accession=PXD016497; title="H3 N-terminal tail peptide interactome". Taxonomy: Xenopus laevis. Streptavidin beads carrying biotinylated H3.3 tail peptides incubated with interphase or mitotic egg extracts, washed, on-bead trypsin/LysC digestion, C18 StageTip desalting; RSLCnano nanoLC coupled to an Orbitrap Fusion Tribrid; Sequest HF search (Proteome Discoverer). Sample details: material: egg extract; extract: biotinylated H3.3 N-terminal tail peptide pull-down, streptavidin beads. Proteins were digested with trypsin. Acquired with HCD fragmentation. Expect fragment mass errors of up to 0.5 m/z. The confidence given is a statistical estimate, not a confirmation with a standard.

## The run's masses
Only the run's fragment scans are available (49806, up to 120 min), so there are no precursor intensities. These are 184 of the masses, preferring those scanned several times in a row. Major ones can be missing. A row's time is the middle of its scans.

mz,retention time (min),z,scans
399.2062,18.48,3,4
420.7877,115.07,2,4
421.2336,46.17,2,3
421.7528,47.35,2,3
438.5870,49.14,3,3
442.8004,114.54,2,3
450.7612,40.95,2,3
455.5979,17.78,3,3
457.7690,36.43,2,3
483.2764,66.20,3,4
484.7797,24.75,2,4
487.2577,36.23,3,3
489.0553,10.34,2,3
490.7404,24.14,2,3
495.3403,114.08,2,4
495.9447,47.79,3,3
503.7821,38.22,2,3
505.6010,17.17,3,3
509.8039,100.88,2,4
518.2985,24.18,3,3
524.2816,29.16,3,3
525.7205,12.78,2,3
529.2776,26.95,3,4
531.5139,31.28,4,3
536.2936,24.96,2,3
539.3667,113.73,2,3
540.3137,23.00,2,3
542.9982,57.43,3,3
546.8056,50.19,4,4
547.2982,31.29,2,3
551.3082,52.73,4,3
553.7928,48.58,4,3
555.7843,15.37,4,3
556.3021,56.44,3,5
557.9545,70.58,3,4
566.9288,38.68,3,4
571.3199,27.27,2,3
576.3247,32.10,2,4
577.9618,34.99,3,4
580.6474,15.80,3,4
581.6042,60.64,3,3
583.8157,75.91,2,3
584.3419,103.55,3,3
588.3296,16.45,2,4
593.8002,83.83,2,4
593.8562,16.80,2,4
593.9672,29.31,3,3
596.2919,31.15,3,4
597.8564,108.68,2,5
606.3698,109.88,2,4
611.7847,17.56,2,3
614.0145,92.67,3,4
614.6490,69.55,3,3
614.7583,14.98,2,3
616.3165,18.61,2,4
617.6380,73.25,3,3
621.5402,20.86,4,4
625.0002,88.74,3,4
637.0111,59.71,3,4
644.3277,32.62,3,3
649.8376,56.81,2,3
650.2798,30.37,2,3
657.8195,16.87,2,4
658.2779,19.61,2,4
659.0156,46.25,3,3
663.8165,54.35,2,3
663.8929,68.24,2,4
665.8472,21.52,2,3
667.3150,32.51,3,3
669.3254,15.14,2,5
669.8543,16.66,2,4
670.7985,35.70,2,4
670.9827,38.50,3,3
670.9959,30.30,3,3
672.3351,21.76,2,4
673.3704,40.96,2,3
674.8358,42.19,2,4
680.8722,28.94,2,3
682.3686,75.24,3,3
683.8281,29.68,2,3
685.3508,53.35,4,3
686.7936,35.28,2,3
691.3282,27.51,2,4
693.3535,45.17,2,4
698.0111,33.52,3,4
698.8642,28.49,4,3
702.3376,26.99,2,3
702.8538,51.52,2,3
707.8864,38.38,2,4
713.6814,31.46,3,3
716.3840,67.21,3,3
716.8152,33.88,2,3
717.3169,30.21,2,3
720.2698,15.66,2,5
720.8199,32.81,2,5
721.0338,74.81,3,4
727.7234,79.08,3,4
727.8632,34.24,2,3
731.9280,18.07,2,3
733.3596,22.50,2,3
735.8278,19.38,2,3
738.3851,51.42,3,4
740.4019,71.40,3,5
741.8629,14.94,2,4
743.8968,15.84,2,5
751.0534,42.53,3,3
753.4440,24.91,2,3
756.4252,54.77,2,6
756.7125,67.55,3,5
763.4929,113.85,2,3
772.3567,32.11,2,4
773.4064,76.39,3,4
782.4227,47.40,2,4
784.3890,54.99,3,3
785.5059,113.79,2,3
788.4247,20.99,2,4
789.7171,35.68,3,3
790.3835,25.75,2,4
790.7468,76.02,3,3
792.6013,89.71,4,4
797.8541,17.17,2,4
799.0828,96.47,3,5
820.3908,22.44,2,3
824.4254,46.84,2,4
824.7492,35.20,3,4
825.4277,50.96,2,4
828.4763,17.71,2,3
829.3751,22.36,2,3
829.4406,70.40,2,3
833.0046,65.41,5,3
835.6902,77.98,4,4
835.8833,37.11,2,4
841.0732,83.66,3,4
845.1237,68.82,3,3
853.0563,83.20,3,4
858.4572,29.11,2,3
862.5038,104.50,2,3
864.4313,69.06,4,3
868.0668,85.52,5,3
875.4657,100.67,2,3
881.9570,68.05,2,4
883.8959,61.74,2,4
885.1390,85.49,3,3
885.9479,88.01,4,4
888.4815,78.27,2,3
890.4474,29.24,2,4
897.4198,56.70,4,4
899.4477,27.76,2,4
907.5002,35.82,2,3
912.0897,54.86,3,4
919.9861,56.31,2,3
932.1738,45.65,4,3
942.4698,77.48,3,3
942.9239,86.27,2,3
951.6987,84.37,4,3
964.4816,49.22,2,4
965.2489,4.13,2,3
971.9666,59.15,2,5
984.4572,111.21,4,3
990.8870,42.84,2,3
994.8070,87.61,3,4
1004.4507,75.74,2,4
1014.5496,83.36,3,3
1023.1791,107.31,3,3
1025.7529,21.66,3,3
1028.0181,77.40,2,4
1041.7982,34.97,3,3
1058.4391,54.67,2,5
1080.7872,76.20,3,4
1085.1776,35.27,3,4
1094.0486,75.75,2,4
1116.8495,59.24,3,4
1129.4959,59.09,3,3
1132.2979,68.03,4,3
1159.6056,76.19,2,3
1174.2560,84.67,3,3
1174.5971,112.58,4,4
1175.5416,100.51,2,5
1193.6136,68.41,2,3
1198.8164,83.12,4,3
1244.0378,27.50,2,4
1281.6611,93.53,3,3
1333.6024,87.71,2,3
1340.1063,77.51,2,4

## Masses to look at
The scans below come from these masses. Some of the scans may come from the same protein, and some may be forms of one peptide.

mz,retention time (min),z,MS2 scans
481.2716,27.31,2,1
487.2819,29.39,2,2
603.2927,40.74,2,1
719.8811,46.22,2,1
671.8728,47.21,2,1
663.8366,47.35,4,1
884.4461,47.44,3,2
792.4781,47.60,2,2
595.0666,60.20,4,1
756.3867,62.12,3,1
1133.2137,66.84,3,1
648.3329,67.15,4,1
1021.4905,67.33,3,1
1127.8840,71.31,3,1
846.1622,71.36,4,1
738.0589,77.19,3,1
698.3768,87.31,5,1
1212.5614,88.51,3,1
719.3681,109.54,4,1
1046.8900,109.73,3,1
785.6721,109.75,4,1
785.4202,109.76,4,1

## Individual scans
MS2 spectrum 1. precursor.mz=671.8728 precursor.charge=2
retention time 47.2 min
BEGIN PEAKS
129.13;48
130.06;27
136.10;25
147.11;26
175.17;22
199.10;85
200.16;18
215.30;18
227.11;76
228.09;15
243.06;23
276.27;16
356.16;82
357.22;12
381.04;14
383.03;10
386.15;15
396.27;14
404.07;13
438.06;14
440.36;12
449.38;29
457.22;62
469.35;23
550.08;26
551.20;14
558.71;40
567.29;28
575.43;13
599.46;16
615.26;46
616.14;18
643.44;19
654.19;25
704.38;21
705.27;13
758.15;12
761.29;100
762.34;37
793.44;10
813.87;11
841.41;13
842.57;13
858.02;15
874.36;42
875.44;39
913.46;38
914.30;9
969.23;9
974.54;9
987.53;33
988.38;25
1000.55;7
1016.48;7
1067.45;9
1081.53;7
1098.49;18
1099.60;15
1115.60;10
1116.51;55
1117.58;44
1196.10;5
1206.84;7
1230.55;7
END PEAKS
Proposed peptide: LLELLGHYQEK
ID confidence: 0.99
Annotated peaks:
129.13,y1-H2O
136.10,imm Y
147.11,y1
199.10,a2
227.11,b2
356.16,b3
357.22,b3 M+1
381.04,y6++
386.15,y3-H2O
404.07,y3
469.35,b4
558.71,y9++
567.29,y4
615.26,y10++
704.38,y5
761.29,y6
762.34,y6 M+1
874.36,y7
987.53,y8
988.38,y8 M+1
1067.45,b9
1098.49,y9-H2O
1099.60,y9-H2O M+1
1116.51,y9
1117.58,y9 M+1

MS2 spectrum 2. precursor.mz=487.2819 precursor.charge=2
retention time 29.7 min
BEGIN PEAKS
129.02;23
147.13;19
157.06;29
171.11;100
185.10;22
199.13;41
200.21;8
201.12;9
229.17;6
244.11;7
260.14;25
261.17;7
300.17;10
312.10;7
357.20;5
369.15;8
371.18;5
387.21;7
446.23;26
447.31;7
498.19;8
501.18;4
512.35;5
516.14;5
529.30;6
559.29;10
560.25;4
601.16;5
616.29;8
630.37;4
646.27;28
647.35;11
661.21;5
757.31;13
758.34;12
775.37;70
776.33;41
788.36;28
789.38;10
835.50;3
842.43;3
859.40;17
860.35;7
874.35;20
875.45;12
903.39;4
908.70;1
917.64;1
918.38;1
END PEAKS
Proposed peptide: VVESIGELK
ID confidence: 0.99
Annotated peaks:
129.02,y1-H2O
147.13,y1
171.11,a2
199.13,b2
260.14,y2
300.17,a3
371.18,y3-H2O
387.21,a4
446.23,y4
447.31,y4 M+1
559.29,y5
560.25,y5 M+1
646.27,y6
647.35,y6 M+1
757.31,y7-H2O
775.37,y7
776.33,y7 M+1
874.35,y8
875.45,y8 M+1

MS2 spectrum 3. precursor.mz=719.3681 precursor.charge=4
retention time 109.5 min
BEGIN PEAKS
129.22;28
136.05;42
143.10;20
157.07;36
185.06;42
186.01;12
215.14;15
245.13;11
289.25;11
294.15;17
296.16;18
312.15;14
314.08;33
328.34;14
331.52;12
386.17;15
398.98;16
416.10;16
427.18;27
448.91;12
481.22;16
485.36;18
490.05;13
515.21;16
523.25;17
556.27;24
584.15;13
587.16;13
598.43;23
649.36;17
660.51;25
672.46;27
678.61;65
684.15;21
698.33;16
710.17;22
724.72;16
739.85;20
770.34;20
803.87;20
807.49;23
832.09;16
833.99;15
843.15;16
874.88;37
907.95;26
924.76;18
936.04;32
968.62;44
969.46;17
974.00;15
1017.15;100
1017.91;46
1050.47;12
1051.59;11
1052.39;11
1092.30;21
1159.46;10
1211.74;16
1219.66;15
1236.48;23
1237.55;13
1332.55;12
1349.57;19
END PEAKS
Proposed peptide: ALELSGTAVPSELEQLWNEFKEQQK
ID confidence: 0.99
Annotated peaks:
157.07,a2
185.06,b2
296.16,b3-H2O
314.08,b3
386.17,y3-NH3
427.18,b4
515.21,y4-NH3
660.51,y5
672.46,b7 or y16-H2O+++
678.61,y16+++
803.87,y12++
807.49,y6
924.76,y14++
968.62,y15++
1017.15,y16++
1050.47,y8
1236.48,y9
1237.55,y9 M+1
1332.55,y10-NH3
1349.57,y10

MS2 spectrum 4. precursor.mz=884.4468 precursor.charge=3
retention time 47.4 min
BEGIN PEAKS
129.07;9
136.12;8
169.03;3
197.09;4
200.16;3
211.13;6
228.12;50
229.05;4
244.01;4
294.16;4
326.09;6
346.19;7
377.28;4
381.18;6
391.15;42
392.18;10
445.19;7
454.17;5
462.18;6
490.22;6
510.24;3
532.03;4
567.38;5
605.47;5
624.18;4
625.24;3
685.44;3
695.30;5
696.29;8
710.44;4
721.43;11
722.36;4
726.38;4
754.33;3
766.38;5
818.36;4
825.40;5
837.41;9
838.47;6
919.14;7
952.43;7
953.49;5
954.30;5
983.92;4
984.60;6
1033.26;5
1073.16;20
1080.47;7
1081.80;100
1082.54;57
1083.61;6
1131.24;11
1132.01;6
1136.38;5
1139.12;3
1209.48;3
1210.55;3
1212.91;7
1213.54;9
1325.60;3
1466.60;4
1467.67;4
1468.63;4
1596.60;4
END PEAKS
Proposed peptide: LNYVPVEKLEEEKQDAAANESFK
ID confidence: 0.99
Annotated peaks:
129.07,y1-H2O
136.12,imm Y
200.16,a2
211.13,b2-NH3
228.12,b2
294.16,y2
381.18,y3
391.15,b3
392.18,b3 M+1
490.22,b4
510.24,y4
624.18,y5
695.30,y6
721.43,y19+++
766.38,y7
837.41,y8
838.47,y8 M+1
919.14,y16++
952.43,y9
953.49,y9 M+1
1073.16,y19-NH3++
1080.47,y10
1081.80,y19++
1131.24,y20++
1466.60,y13
1467.67,y13 M+1

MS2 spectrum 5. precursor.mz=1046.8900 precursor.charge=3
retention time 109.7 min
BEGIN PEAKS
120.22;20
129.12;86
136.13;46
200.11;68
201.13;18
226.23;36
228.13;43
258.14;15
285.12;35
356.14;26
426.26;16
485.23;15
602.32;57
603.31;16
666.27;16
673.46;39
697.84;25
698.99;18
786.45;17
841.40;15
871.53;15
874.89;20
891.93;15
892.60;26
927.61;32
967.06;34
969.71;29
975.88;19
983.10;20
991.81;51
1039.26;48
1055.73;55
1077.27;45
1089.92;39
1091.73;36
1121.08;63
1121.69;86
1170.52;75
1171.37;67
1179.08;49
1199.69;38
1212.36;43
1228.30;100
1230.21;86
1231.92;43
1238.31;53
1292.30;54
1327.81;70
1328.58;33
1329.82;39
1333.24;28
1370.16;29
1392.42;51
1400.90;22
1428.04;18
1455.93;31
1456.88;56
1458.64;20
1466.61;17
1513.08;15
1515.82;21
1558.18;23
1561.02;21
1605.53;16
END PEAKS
Proposed peptide: NLGAEAQDVMQQATNAILRGGTILAPTVSAK
ID confidence: 0.99
Annotated peaks:
129.12,y1-H2O
200.11,a2 or y2-H2O
228.13,b2
285.12,b3
356.14,b4
485.23,b5
602.32,y6
603.31,y6 M+1
666.27,b7-H2O
673.46,y7
786.45,y8
841.40,y17++
891.93,y18++
927.61,y19++
991.81,y20++
1055.73,y21++
1170.52,y23++
1228.30,y24++
1292.30,y25++
1327.81,y26++
1392.42,y27++
1428.04,y28++
1513.08,y30++

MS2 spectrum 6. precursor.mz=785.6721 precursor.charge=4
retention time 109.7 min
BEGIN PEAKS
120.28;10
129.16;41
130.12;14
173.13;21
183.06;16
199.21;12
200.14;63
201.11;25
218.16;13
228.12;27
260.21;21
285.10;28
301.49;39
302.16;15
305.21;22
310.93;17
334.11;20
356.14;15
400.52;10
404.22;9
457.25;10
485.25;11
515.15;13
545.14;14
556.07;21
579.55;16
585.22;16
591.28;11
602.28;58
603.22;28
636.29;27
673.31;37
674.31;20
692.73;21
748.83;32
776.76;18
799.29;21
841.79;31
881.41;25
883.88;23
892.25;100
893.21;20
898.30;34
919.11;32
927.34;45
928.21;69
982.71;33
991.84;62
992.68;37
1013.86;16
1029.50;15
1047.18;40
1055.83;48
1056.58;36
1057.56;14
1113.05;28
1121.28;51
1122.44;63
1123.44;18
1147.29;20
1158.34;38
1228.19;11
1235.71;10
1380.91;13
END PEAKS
Proposed peptide: NLGAEAQDVMQQATNAILRGGTILAPTVSAK at M+1
ID confidence: 0.99
Annotated peaks:
200.14,a2 or y2-H2O
218.16,y2
228.12,b2
285.10,b3
305.21,y3
356.14,b4
404.22,y4
485.25,b5
515.15,b10++
556.07,b6
585.22,y6-NH3
602.28,y6
603.22,y6 M+1
673.31,y7
674.31,y7 M+1
748.83,y15++
799.29,b8
841.79,y17++
881.41,b9-NH3 or y9-H2O
892.25,y18++
898.30,b9
927.34,y19++
991.84,y20++
1029.50,b10
1055.83,y21++
1057.56,y11
1121.28,y22++
1228.19,y24++

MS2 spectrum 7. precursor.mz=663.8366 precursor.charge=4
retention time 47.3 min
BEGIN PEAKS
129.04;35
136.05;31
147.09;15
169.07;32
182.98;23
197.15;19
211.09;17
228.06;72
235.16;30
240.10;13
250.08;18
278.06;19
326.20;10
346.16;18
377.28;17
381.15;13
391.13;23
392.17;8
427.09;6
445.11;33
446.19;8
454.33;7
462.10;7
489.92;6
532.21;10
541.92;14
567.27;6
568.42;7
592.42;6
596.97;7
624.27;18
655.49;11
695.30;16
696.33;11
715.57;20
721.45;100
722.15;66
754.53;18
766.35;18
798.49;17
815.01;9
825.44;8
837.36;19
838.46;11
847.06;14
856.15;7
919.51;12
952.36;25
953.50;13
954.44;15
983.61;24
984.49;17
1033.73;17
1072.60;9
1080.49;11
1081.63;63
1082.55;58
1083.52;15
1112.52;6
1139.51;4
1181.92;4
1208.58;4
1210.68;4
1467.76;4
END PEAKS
Proposed peptide: LNYVPVEKLEEEKQDAAANESFK at M+1
ID confidence: 0.99
Annotated peaks:
129.04,y1-H2O
136.05,imm Y
147.09,y1
211.09,b2-NH3
228.06,b2
381.15,y3
391.13,b3
392.17,b3 M+1
567.27,b14+++
624.27,y5
695.30,y6
721.45,y19+++
722.15,b12++
754.53,y20+++
766.35,y7
798.49,y14++
837.36,y8
838.46,y8 M+1
847.06,y22+++
952.36,y9
953.50,y9 M+1
983.61,y17++
1072.60,y19-H2O++
1080.49,y10
1081.63,y19++
1208.58,y11

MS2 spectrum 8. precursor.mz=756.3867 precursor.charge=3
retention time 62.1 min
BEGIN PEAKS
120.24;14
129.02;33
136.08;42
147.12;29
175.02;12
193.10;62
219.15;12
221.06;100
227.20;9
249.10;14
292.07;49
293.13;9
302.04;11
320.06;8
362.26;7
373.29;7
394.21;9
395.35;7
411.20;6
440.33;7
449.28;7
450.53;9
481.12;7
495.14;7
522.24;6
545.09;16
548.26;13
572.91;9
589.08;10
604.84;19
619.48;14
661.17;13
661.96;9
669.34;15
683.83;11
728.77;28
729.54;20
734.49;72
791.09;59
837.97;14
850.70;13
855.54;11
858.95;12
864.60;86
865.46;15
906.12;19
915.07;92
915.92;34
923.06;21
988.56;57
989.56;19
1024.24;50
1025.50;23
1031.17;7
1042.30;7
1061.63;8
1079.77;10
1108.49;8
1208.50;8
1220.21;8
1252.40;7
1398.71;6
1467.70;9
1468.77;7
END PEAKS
Proposed peptide: GYAFTFITEEQARHAGDIIK
ID confidence: 0.99
Annotated peaks:
120.24,imm F
129.02,y1-H2O
136.08,imm Y
147.12,y1
193.10,a2
221.06,b2
292.07,b3
373.29,y3
411.20,a4
522.24,b5-H2O
545.09,y5
619.48,y11++
669.34,b6-H2O
683.83,y12++
734.49,y13++
791.09,y14++
855.54,y15-H2O++
864.60,y15++
906.12,y16-H2O++
915.07,y16++
988.56,y17++
1024.24,y18++
1108.49,y10
1467.70,y13
1468.77,y13 M+1

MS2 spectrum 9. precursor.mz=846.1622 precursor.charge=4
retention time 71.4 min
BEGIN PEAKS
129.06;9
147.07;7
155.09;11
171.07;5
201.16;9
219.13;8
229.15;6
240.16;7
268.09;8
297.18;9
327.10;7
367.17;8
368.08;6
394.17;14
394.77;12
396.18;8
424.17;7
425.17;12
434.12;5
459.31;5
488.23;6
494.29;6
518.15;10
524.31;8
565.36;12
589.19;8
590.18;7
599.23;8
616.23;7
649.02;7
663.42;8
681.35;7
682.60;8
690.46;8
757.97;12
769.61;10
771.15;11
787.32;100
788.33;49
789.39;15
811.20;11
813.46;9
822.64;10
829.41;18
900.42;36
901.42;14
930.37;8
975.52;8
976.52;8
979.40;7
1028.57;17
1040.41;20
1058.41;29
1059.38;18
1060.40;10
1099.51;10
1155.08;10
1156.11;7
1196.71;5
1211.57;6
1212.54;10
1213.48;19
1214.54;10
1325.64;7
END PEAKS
Proposed peptide: DMTGPGGAAATGAPGIVGGTVGAGSSANAQLPTAGNAEK
ID confidence: 0.99
Annotated peaks:
129.06,y1-H2O
147.07,y1
219.13,a2
229.15,b2-H2O
394.17,y8++
518.15,y5
589.19,y6
616.23,b7
690.46,y7
787.32,y8
788.33,y8 M+1
811.20,b10-H2O or b20-H2O++
822.64,y18++
829.41,b10
900.42,y9
901.42,y9 M+1
930.37,b11
979.40,y22++
1028.57,y10
1040.41,b13-H2O or b26-H2O++
1058.41,b13
1059.38,b13 M+1
1099.51,y11
1212.54,b15
1213.48,y12
1214.54,y12 M+1
1325.64,b16

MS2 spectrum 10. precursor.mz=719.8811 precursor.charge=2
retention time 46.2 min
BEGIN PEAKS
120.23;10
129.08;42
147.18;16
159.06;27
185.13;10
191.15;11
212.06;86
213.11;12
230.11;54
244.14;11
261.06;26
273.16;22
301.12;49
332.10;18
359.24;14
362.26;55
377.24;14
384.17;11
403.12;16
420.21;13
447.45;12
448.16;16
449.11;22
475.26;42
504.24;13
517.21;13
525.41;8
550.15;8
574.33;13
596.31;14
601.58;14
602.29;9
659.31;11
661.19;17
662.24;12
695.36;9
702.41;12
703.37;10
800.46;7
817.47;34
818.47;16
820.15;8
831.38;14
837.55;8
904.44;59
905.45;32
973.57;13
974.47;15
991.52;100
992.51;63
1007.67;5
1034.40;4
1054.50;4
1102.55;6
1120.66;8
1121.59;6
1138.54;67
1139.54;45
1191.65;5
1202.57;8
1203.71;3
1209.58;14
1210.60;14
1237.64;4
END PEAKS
Proposed peptide: ASAAFSSVGSVITNK
ID confidence: 0.99
Annotated peaks:
129.08,y1-H2O
147.18,y1
159.06,b2
212.06,b3-H2O
230.11,b3
244.14,y2-NH3
261.06,y2
273.16,a4
301.12,b4
362.26,y3
420.21,a5
448.16,b5
475.26,y4
517.21,b6-H2O
574.33,y5
596.31,y12-H2O++
800.46,y8-NH3
817.47,y8
818.47,y8 M+1
904.44,y9
905.45,y9 M+1
973.57,y10-H2O
974.47,y10-NH3
991.52,y10
992.51,y10 M+1
1120.66,y11-H2O
1138.54,y11
1139.54,y11 M+1
1191.65,y12-H2O
1209.58,y12

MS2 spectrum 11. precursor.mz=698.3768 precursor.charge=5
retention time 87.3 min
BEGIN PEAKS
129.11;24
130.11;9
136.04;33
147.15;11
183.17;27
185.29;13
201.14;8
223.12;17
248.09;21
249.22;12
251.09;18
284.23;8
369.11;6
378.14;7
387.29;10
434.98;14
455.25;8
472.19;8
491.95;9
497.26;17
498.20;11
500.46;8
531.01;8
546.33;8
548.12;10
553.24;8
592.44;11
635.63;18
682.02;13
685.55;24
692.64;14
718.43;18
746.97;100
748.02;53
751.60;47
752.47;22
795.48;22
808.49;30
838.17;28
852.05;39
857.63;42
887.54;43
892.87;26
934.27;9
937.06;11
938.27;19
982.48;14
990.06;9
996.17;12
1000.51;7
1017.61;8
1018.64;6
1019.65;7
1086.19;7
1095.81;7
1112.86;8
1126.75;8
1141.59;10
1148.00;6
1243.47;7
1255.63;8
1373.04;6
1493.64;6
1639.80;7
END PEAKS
Proposed peptide: HIMDQRPLEEGEGPIAVIMTPTRELALQITK at M+1
ID confidence: 0.90
Annotated peaks:
129.11,y1-H2O
147.15,y1
223.12,a2
248.09,y2
251.09,b2
472.19,y4-NH3
497.26,b4
635.63,y11++
718.43,b12++
746.97,b13++ or y21+++
751.60,y13++
795.48,b14++
852.05,b15++
857.63,y15++
887.54,b16++
892.87,y16++
937.06,b17++
1000.51,b27+++
1017.61,y19-H2O++

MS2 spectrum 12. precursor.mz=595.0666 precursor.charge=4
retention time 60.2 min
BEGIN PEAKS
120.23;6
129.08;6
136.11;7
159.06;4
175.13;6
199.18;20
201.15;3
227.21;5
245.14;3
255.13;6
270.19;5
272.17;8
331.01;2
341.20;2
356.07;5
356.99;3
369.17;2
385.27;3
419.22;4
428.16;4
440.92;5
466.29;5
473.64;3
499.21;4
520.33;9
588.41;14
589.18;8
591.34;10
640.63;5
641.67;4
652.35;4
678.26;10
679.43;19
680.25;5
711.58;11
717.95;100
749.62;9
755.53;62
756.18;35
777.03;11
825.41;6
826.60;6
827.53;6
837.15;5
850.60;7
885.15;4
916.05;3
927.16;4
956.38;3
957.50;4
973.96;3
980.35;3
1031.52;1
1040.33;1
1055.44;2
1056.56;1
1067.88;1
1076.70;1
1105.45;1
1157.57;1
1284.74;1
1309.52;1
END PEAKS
Proposed peptide: IIDNIRPDRQTVMFSATFPR
ID confidence: 0.99
Annotated peaks:
120.23,imm F
175.13,y1
199.18,a2
227.21,b2
255.13,y2-NH3
272.17,y2
419.22,y3
520.33,y4
591.34,y5
678.26,y6
679.43,y17+++
711.58,b12++
717.95,y18+++
755.53,y19+++
777.03,b13++
825.41,y7
850.60,b14++
956.38,y8

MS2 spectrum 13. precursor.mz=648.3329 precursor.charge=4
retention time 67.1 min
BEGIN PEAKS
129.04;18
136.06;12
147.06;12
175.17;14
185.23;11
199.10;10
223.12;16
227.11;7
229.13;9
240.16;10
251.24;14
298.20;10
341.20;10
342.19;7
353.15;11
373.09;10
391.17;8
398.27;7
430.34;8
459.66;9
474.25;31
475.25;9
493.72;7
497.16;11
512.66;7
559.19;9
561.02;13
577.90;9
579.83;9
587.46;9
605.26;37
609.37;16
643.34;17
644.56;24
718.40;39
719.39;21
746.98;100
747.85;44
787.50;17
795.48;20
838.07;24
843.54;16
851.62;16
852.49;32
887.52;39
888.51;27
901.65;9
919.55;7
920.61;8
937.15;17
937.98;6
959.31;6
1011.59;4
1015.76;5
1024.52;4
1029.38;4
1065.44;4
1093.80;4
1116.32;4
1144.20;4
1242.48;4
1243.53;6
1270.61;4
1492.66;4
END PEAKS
Proposed peptide: HIMDQRPLEEGEGPIAVIMTPTR
ID confidence: 0.99
Annotated peaks:
175.17,y1
223.12,a2
251.24,b2
373.09,y3
391.17,b6++
474.25,y4
475.25,y4 M+1
497.16,b4
561.02,b9++
605.26,y5
643.34,y12++
718.40,y6
719.39,y6 M+1
746.98,b13++
795.48,b14++
887.52,b16++
888.51,y8
937.15,b17++
1492.66,b13

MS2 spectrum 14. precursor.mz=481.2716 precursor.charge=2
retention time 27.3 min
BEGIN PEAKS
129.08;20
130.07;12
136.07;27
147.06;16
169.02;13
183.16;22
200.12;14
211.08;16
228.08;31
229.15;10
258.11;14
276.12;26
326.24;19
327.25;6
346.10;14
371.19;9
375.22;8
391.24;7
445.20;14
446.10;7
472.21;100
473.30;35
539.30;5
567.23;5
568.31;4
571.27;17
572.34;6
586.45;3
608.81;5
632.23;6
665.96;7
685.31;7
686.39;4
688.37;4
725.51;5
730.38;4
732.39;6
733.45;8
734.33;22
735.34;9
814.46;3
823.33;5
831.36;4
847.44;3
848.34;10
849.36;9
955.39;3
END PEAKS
Proposed peptide: LNYVPVEK
ID confidence: 0.99
Annotated peaks:
129.08,y1-H2O
136.07,imm Y
147.06,y1
200.12,a2
211.08,b2-NH3
228.08,b2
258.11,y2-H2O
276.12,y2
375.22,y3
391.24,b3
571.27,y5
572.34,y5 M+1
734.33,y6
735.34,y6 M+1
831.36,y7-NH3
848.34,y7

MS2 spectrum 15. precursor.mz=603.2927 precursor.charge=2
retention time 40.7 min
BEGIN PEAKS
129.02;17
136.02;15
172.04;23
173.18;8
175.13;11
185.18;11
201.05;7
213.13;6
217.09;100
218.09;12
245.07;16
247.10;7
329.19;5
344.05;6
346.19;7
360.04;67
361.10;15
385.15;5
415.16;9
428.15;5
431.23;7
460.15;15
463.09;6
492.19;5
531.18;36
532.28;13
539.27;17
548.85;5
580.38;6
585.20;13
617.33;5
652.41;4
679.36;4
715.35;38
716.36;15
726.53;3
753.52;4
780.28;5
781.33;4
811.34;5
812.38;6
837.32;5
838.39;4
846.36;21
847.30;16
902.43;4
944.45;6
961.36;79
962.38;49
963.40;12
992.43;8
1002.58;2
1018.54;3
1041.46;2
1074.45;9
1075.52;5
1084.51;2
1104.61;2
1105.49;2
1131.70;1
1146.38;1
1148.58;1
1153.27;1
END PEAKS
Proposed peptide: MIDMLAANNGR
ID confidence: 0.99
Annotated peaks:
175.13,y1
217.09,a2
245.07,b2
346.19,y3
360.04,b3
361.10,b3 M+1
460.15,y4
463.09,a4
531.18,y5
532.28,y5 M+1
585.20,y6-NH3
715.35,y7
716.36,y7 M+1
846.36,y8
944.45,y9-NH3
961.36,y9
962.38,y9 M+1
1074.45,y10
1075.52,y10 M+1

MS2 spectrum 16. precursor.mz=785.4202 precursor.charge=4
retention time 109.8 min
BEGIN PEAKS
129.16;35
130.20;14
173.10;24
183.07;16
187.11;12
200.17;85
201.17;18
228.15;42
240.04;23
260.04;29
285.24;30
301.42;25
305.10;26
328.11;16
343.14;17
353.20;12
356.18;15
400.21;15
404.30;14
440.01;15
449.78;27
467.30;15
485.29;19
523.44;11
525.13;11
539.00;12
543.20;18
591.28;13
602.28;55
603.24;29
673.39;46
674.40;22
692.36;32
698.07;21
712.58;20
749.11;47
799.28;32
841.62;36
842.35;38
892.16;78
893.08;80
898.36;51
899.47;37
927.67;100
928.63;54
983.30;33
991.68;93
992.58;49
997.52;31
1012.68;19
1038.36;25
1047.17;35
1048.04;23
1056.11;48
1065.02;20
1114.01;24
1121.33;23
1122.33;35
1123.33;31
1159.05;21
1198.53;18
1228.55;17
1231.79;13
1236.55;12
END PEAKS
Same neutral mass as scan 5, at another charge and at about the same time. Shared peaks include scan 5's b5, y6, y7, y17++, y18++, y19++, y20++ and y24++.
Proposed peptide: NLGAEAQDVMQQATNAILRGGTILAPTVSAK
ID confidence: 0.99
Annotated peaks:
200.17,a2 or y2-H2O
228.15,b2
285.24,b3
305.10,y3
328.11,a4
356.18,b4
404.30,y4
485.29,b5
523.44,y16+++
602.28,y6
603.24,y6 M+1
673.39,y7
674.40,y7 M+1
692.36,y14++
749.11,y15++
799.28,b8
841.62,y17++
892.16,y18++
898.36,b9
899.47,y9
927.67,y19++
991.68,y20++
1121.33,y22++
1228.55,y24++

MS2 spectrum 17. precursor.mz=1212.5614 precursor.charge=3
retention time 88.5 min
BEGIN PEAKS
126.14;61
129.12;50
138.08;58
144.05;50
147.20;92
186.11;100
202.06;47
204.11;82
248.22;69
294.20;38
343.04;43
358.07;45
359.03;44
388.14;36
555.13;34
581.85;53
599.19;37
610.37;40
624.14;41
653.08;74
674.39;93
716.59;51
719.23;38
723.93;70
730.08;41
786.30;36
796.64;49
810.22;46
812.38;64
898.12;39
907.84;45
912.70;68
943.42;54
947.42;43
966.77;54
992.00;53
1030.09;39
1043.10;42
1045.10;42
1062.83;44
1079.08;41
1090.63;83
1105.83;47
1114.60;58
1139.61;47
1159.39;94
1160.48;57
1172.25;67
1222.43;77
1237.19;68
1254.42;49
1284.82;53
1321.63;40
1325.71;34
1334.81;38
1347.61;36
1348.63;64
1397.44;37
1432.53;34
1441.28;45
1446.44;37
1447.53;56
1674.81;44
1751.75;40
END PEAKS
Proposed peptide: VGGN(deam)RQSAGDFEEVLNSAANASATEPLTENDLETQ
ID confidence: 0.30
Lower-ranked matches: VGGNRQ(deam)SAGDFEEVLNSAANASATEPLTENDLETQ 0.25; VGGNRQSAGDFEEVLNSAANASATEPLTENDLETQ at M+1 0.10; VGGNRQSAGDFEEVLN(deam)SAANASATEPLTENDLETQ 0.10
Annotated peaks (best match):
129.12,a2 or y1-H2O
147.20,y1
186.11,a3
248.22,y2
610.37,b12++
719.23,y6
943.42,b10
1045.10,b21++
1090.63,b11
1159.39,y10
1160.48,y10 M+1
1348.63,b13
1447.53,b14
1674.81,b16

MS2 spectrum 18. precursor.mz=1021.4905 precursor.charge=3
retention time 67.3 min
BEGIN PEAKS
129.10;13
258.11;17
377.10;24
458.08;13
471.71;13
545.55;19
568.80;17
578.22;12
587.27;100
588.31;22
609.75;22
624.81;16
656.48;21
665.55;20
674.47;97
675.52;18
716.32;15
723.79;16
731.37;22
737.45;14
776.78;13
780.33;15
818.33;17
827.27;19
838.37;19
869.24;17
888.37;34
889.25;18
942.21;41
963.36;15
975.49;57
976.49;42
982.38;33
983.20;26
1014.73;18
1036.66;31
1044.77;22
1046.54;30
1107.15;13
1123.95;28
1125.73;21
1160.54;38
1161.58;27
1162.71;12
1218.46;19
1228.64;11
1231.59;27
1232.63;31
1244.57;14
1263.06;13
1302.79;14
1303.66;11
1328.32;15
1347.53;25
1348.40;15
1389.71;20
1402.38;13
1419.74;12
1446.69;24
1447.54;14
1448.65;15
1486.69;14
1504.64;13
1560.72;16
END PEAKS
Proposed peptide: VGGNRQSAGDFEEVLNSAANASATEPLTEK
ID confidence: 0.99
Annotated peaks:
129.10,a2 or y1-H2O
258.11,y2-H2O
377.10,y3
471.71,b10++
587.27,y5
588.31,y5 M+1
609.75,b12++
674.47,b13++
716.32,y6
723.79,b14++
780.33,b15++
827.27,b9
888.37,y8
889.25,y8 M+1
975.49,y9
976.49,y9 M+1
1044.77,b21++
1046.54,y10
1123.95,b23++
1160.54,y11
1161.58,y11 M+1
1218.46,b12
1231.59,y12
1347.53,b13
1348.40,b13 M+1
1389.71,y14
1446.69,b14
1447.54,b14 M+1
1486.69,y15-NH3

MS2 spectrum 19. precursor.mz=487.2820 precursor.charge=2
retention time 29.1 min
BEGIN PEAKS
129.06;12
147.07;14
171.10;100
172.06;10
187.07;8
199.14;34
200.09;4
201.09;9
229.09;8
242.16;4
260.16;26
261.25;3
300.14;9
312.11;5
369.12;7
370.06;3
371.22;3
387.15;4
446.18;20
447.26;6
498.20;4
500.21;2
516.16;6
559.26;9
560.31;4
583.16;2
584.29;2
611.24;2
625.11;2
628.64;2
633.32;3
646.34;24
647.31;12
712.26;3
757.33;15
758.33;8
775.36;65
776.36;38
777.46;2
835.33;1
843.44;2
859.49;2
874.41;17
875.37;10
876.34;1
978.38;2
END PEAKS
Same precursor as scan 2. Recurring here: that scan's b2, y1, y2, y4, y5, y6, y7 and y8.
Proposed peptide: VVESIGELK
ID confidence: 0.99
Annotated peaks:
129.06,y1-H2O
147.07,y1
171.10,a2
199.14,b2
242.16,y2-H2O
260.16,y2
300.14,a3
371.22,y3-H2O
387.15,a4
446.18,y4
447.26,y4 M+1
500.21,a5
559.26,y5
560.31,y5 M+1
646.34,y6
647.31,y6 M+1
757.33,y7-H2O
775.36,y7
776.36,y7 M+1
874.41,y8
875.37,y8 M+1

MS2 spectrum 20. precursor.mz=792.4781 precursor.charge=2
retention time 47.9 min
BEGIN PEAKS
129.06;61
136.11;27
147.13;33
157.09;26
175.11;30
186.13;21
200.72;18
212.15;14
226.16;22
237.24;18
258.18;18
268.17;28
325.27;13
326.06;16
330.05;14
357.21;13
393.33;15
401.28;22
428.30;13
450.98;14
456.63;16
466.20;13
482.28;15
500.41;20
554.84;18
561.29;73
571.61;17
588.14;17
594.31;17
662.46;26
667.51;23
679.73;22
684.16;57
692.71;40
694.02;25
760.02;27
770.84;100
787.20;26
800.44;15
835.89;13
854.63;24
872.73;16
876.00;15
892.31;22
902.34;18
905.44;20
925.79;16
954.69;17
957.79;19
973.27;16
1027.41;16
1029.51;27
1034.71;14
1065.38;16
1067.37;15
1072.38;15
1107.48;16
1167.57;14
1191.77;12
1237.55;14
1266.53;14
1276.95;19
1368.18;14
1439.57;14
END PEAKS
Proposed peptide: AEITRLIKEELIR
ID confidence: 0.45
Annotated peaks:
157.09,y1-H2O
175.11,y1
401.28,y3
450.98,y7++
684.16,b6
692.71,y11++
787.20,y6

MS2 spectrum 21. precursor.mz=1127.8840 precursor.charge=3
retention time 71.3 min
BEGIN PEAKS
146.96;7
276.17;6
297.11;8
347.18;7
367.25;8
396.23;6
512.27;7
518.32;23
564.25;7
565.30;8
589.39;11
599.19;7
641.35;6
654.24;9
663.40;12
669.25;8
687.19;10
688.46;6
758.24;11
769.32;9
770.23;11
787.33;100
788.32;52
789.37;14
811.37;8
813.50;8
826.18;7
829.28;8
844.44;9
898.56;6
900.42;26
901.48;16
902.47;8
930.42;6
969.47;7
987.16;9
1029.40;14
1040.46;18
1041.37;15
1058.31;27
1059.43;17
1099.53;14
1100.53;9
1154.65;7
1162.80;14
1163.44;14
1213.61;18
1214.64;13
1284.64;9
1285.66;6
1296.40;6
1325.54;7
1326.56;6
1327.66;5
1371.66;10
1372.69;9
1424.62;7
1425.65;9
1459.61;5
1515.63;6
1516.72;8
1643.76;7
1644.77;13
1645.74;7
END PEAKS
Same neutral mass as scan 9, in a different charge state and at about the same time. The peaks in common include scan 9's b16, y1, y5, y6, y8, y9, y11 and y12.
Proposed peptide: DMTGPGGAAATGAPGIVGGTVGAGSSANAQLPTAGNAEK
ID confidence: 0.99
Annotated peaks:
146.96,y1
276.17,y2
347.18,y3
518.32,y5
589.39,y6
663.40,b16++
669.25,b8-H2O
687.19,b8
758.24,b9
769.32,y8-H2O
770.23,b19++ or y8-NH3
787.33,y8
788.32,y8 M+1
829.28,b10
898.56,b22++
900.42,y9
901.48,y9 M+1
930.42,b11
969.47,b12-H2O
1029.40,y23++
1040.46,b26-H2O++ or b13-H2O
1058.31,b13
1059.43,b13 M+1
1099.53,y11
1100.53,y11 M+1
1162.80,y26++
1213.61,y12
1214.64,y12 M+1
1284.64,y13
1285.66,y13 M+1
1325.54,b16
1326.56,b16 M+1
1371.66,y14
1372.69,y14 M+1
1424.62,b17
1515.63,y16
1643.76,y18

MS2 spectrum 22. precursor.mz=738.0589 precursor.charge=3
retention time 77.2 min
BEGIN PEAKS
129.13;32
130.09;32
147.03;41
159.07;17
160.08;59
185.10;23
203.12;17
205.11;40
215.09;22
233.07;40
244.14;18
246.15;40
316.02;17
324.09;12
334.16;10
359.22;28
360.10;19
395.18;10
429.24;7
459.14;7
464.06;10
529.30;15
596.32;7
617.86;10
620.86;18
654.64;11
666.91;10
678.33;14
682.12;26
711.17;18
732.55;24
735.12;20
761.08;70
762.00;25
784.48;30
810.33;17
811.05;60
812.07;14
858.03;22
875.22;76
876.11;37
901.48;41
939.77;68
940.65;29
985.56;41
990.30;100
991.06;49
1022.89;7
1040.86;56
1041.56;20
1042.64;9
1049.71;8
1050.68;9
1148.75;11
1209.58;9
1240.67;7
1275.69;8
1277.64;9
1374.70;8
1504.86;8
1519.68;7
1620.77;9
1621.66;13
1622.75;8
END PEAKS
Proposed peptide: MTTEEVTSYRLELEGIIVK at M+1
ID confidence: 0.99
Annotated peaks:
129.13,y1-H2O
147.03,y1
205.11,a2
215.09,b2-H2O
233.07,b2
246.15,y2
316.02,b3-H2O
334.16,b3
359.22,y3
529.30,y5
666.91,y11++
761.08,y13++
810.33,y14++
875.22,y15++
939.77,y16++
990.30,y17++
1040.86,y18++

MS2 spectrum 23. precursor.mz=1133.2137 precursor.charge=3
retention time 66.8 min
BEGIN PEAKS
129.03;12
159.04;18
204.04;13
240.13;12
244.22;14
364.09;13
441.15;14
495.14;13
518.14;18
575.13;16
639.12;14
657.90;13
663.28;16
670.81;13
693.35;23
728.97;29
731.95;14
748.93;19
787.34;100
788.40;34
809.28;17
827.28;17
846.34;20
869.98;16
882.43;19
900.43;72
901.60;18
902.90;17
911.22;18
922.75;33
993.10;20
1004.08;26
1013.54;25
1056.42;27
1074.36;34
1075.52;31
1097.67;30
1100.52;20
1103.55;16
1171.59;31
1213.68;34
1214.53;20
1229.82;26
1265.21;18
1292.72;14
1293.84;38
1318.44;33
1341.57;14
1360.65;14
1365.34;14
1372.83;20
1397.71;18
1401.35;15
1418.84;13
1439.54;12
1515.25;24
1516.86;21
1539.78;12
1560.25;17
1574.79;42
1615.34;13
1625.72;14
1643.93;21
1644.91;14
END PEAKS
Compared with scan 21, the neutral mass is about 15.99 Da heavier. Recurring here: that scan's y8, y9, y12 and y18. Shifted by that mass: that scan's b13 to 1074.36, b16 to 1341.57.
Proposed peptide: DM(ox)TGPGGAAATGAPGIVGGTVGAGSSANAQLPTAGNAEK
ID confidence: 0.90
Annotated peaks:
129.03,y1-H2O
364.09,b3
518.14,y5 or b5
575.13,b6
787.34,y8
788.40,y8 M+1
827.28,b10-H2O
882.43,y9-H2O
900.43,y9
901.60,y9 M+1
922.75,y20++
1056.42,b13-H2O
1074.36,b13
1171.59,b14
1213.68,y12
1214.53,y12 M+1
1341.57,b16
1625.72,y18-H2O
1643.93,y18
1644.91,y18 M+1

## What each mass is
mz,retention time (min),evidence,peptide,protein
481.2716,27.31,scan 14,LNYVPVEK,ddx46.L
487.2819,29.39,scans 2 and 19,VVESIGELK,ddx46.L
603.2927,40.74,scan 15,MIDMLAANNGR,ddx46.L
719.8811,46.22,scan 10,ASAAFSSVGSVITNK,a variant or close relative of Tumor protein D52 (A0A974HER5)
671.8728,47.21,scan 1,LLELLGHYQEK,ddx46.L
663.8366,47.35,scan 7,LNYVPVEKLEEEKQDAAANESFK at M+1,ddx46.L
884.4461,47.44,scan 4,LNYVPVEKLEEEKQDAAANESFK,ddx46.L
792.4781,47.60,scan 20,AEITRLIKEELIR (only a guess),"ddx46.L, if the peptide is right"
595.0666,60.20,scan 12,IIDNIRPDRQTVMFSATFPR,ddx46.L
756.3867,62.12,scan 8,GYAFTFITEEQARHAGDIIK,ddx46.L
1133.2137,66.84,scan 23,DM(ox)TGPGGAAATGAPGIVGGTVGAGSSANAQLPTAGNAEK,ddx46.L
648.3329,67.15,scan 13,HIMDQRPLEEGEGPIAVIMTPTR,ddx46.L
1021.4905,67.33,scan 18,VGGNRQSAGDFEEVLNSAANASATEPLTEK,Tumor protein D52 (A0A974HER5)
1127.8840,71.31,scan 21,DMTGPGGAAATGAPGIVGGTVGAGSSANAQLPTAGNAEK,ddx46.L
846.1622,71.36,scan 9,DMTGPGGAAATGAPGIVGGTVGAGSSANAQLPTAGNAEK,ddx46.L
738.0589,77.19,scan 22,MTTEEVTSYRLELEGIIVK at M+1,ddx46.L
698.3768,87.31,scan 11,HIMDQRPLEEGEGPIAVIMTPTRELALQITK at M+1,ddx46.L
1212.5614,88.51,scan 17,VGGN(deam)RQSAGDFEEVLNSAANASATEPLTENDLETQ (only a guess),"a variant or close relative of Tumor protein D52 (A0A974HER5), if the peptide is right"
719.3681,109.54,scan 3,ALELSGTAVPSELEQLWNEFKEQQK,ddx46.L
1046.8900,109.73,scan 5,NLGAEAQDVMQQATNAILRGGTILAPTVSAK,ddx46.L
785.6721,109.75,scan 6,NLGAEAQDVMQQATNAILRGGTILAPTVSAK at M+1,ddx46.L
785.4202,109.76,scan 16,NLGAEAQDVMQQATNAILRGGTILAPTVSAK,ddx46.L

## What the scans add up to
- Scans 1, 2, 3, 4, 5, 6, 7, 8, 9, 11, 12, 13, 14, 15, 16, 19, 21, 22 and 23: 13 peptides of Probable ATP-dependent RNA helicase DDX46 (ddx46.L, A0A8J0UNW0). These scans cover residues 180-188, 344-362, 432-462, 505-515, 545-564, 608-618, 716-760, 828-866, 882-912 and 926-948 of its 1049 residues. Scan 20 may belong here too.
- Scans 10 and 18: 2 peptides of Tumor protein D52 (XELAEV_18033823mg, A0A974HER5) or of its close relatives. Scan 17 may belong here too.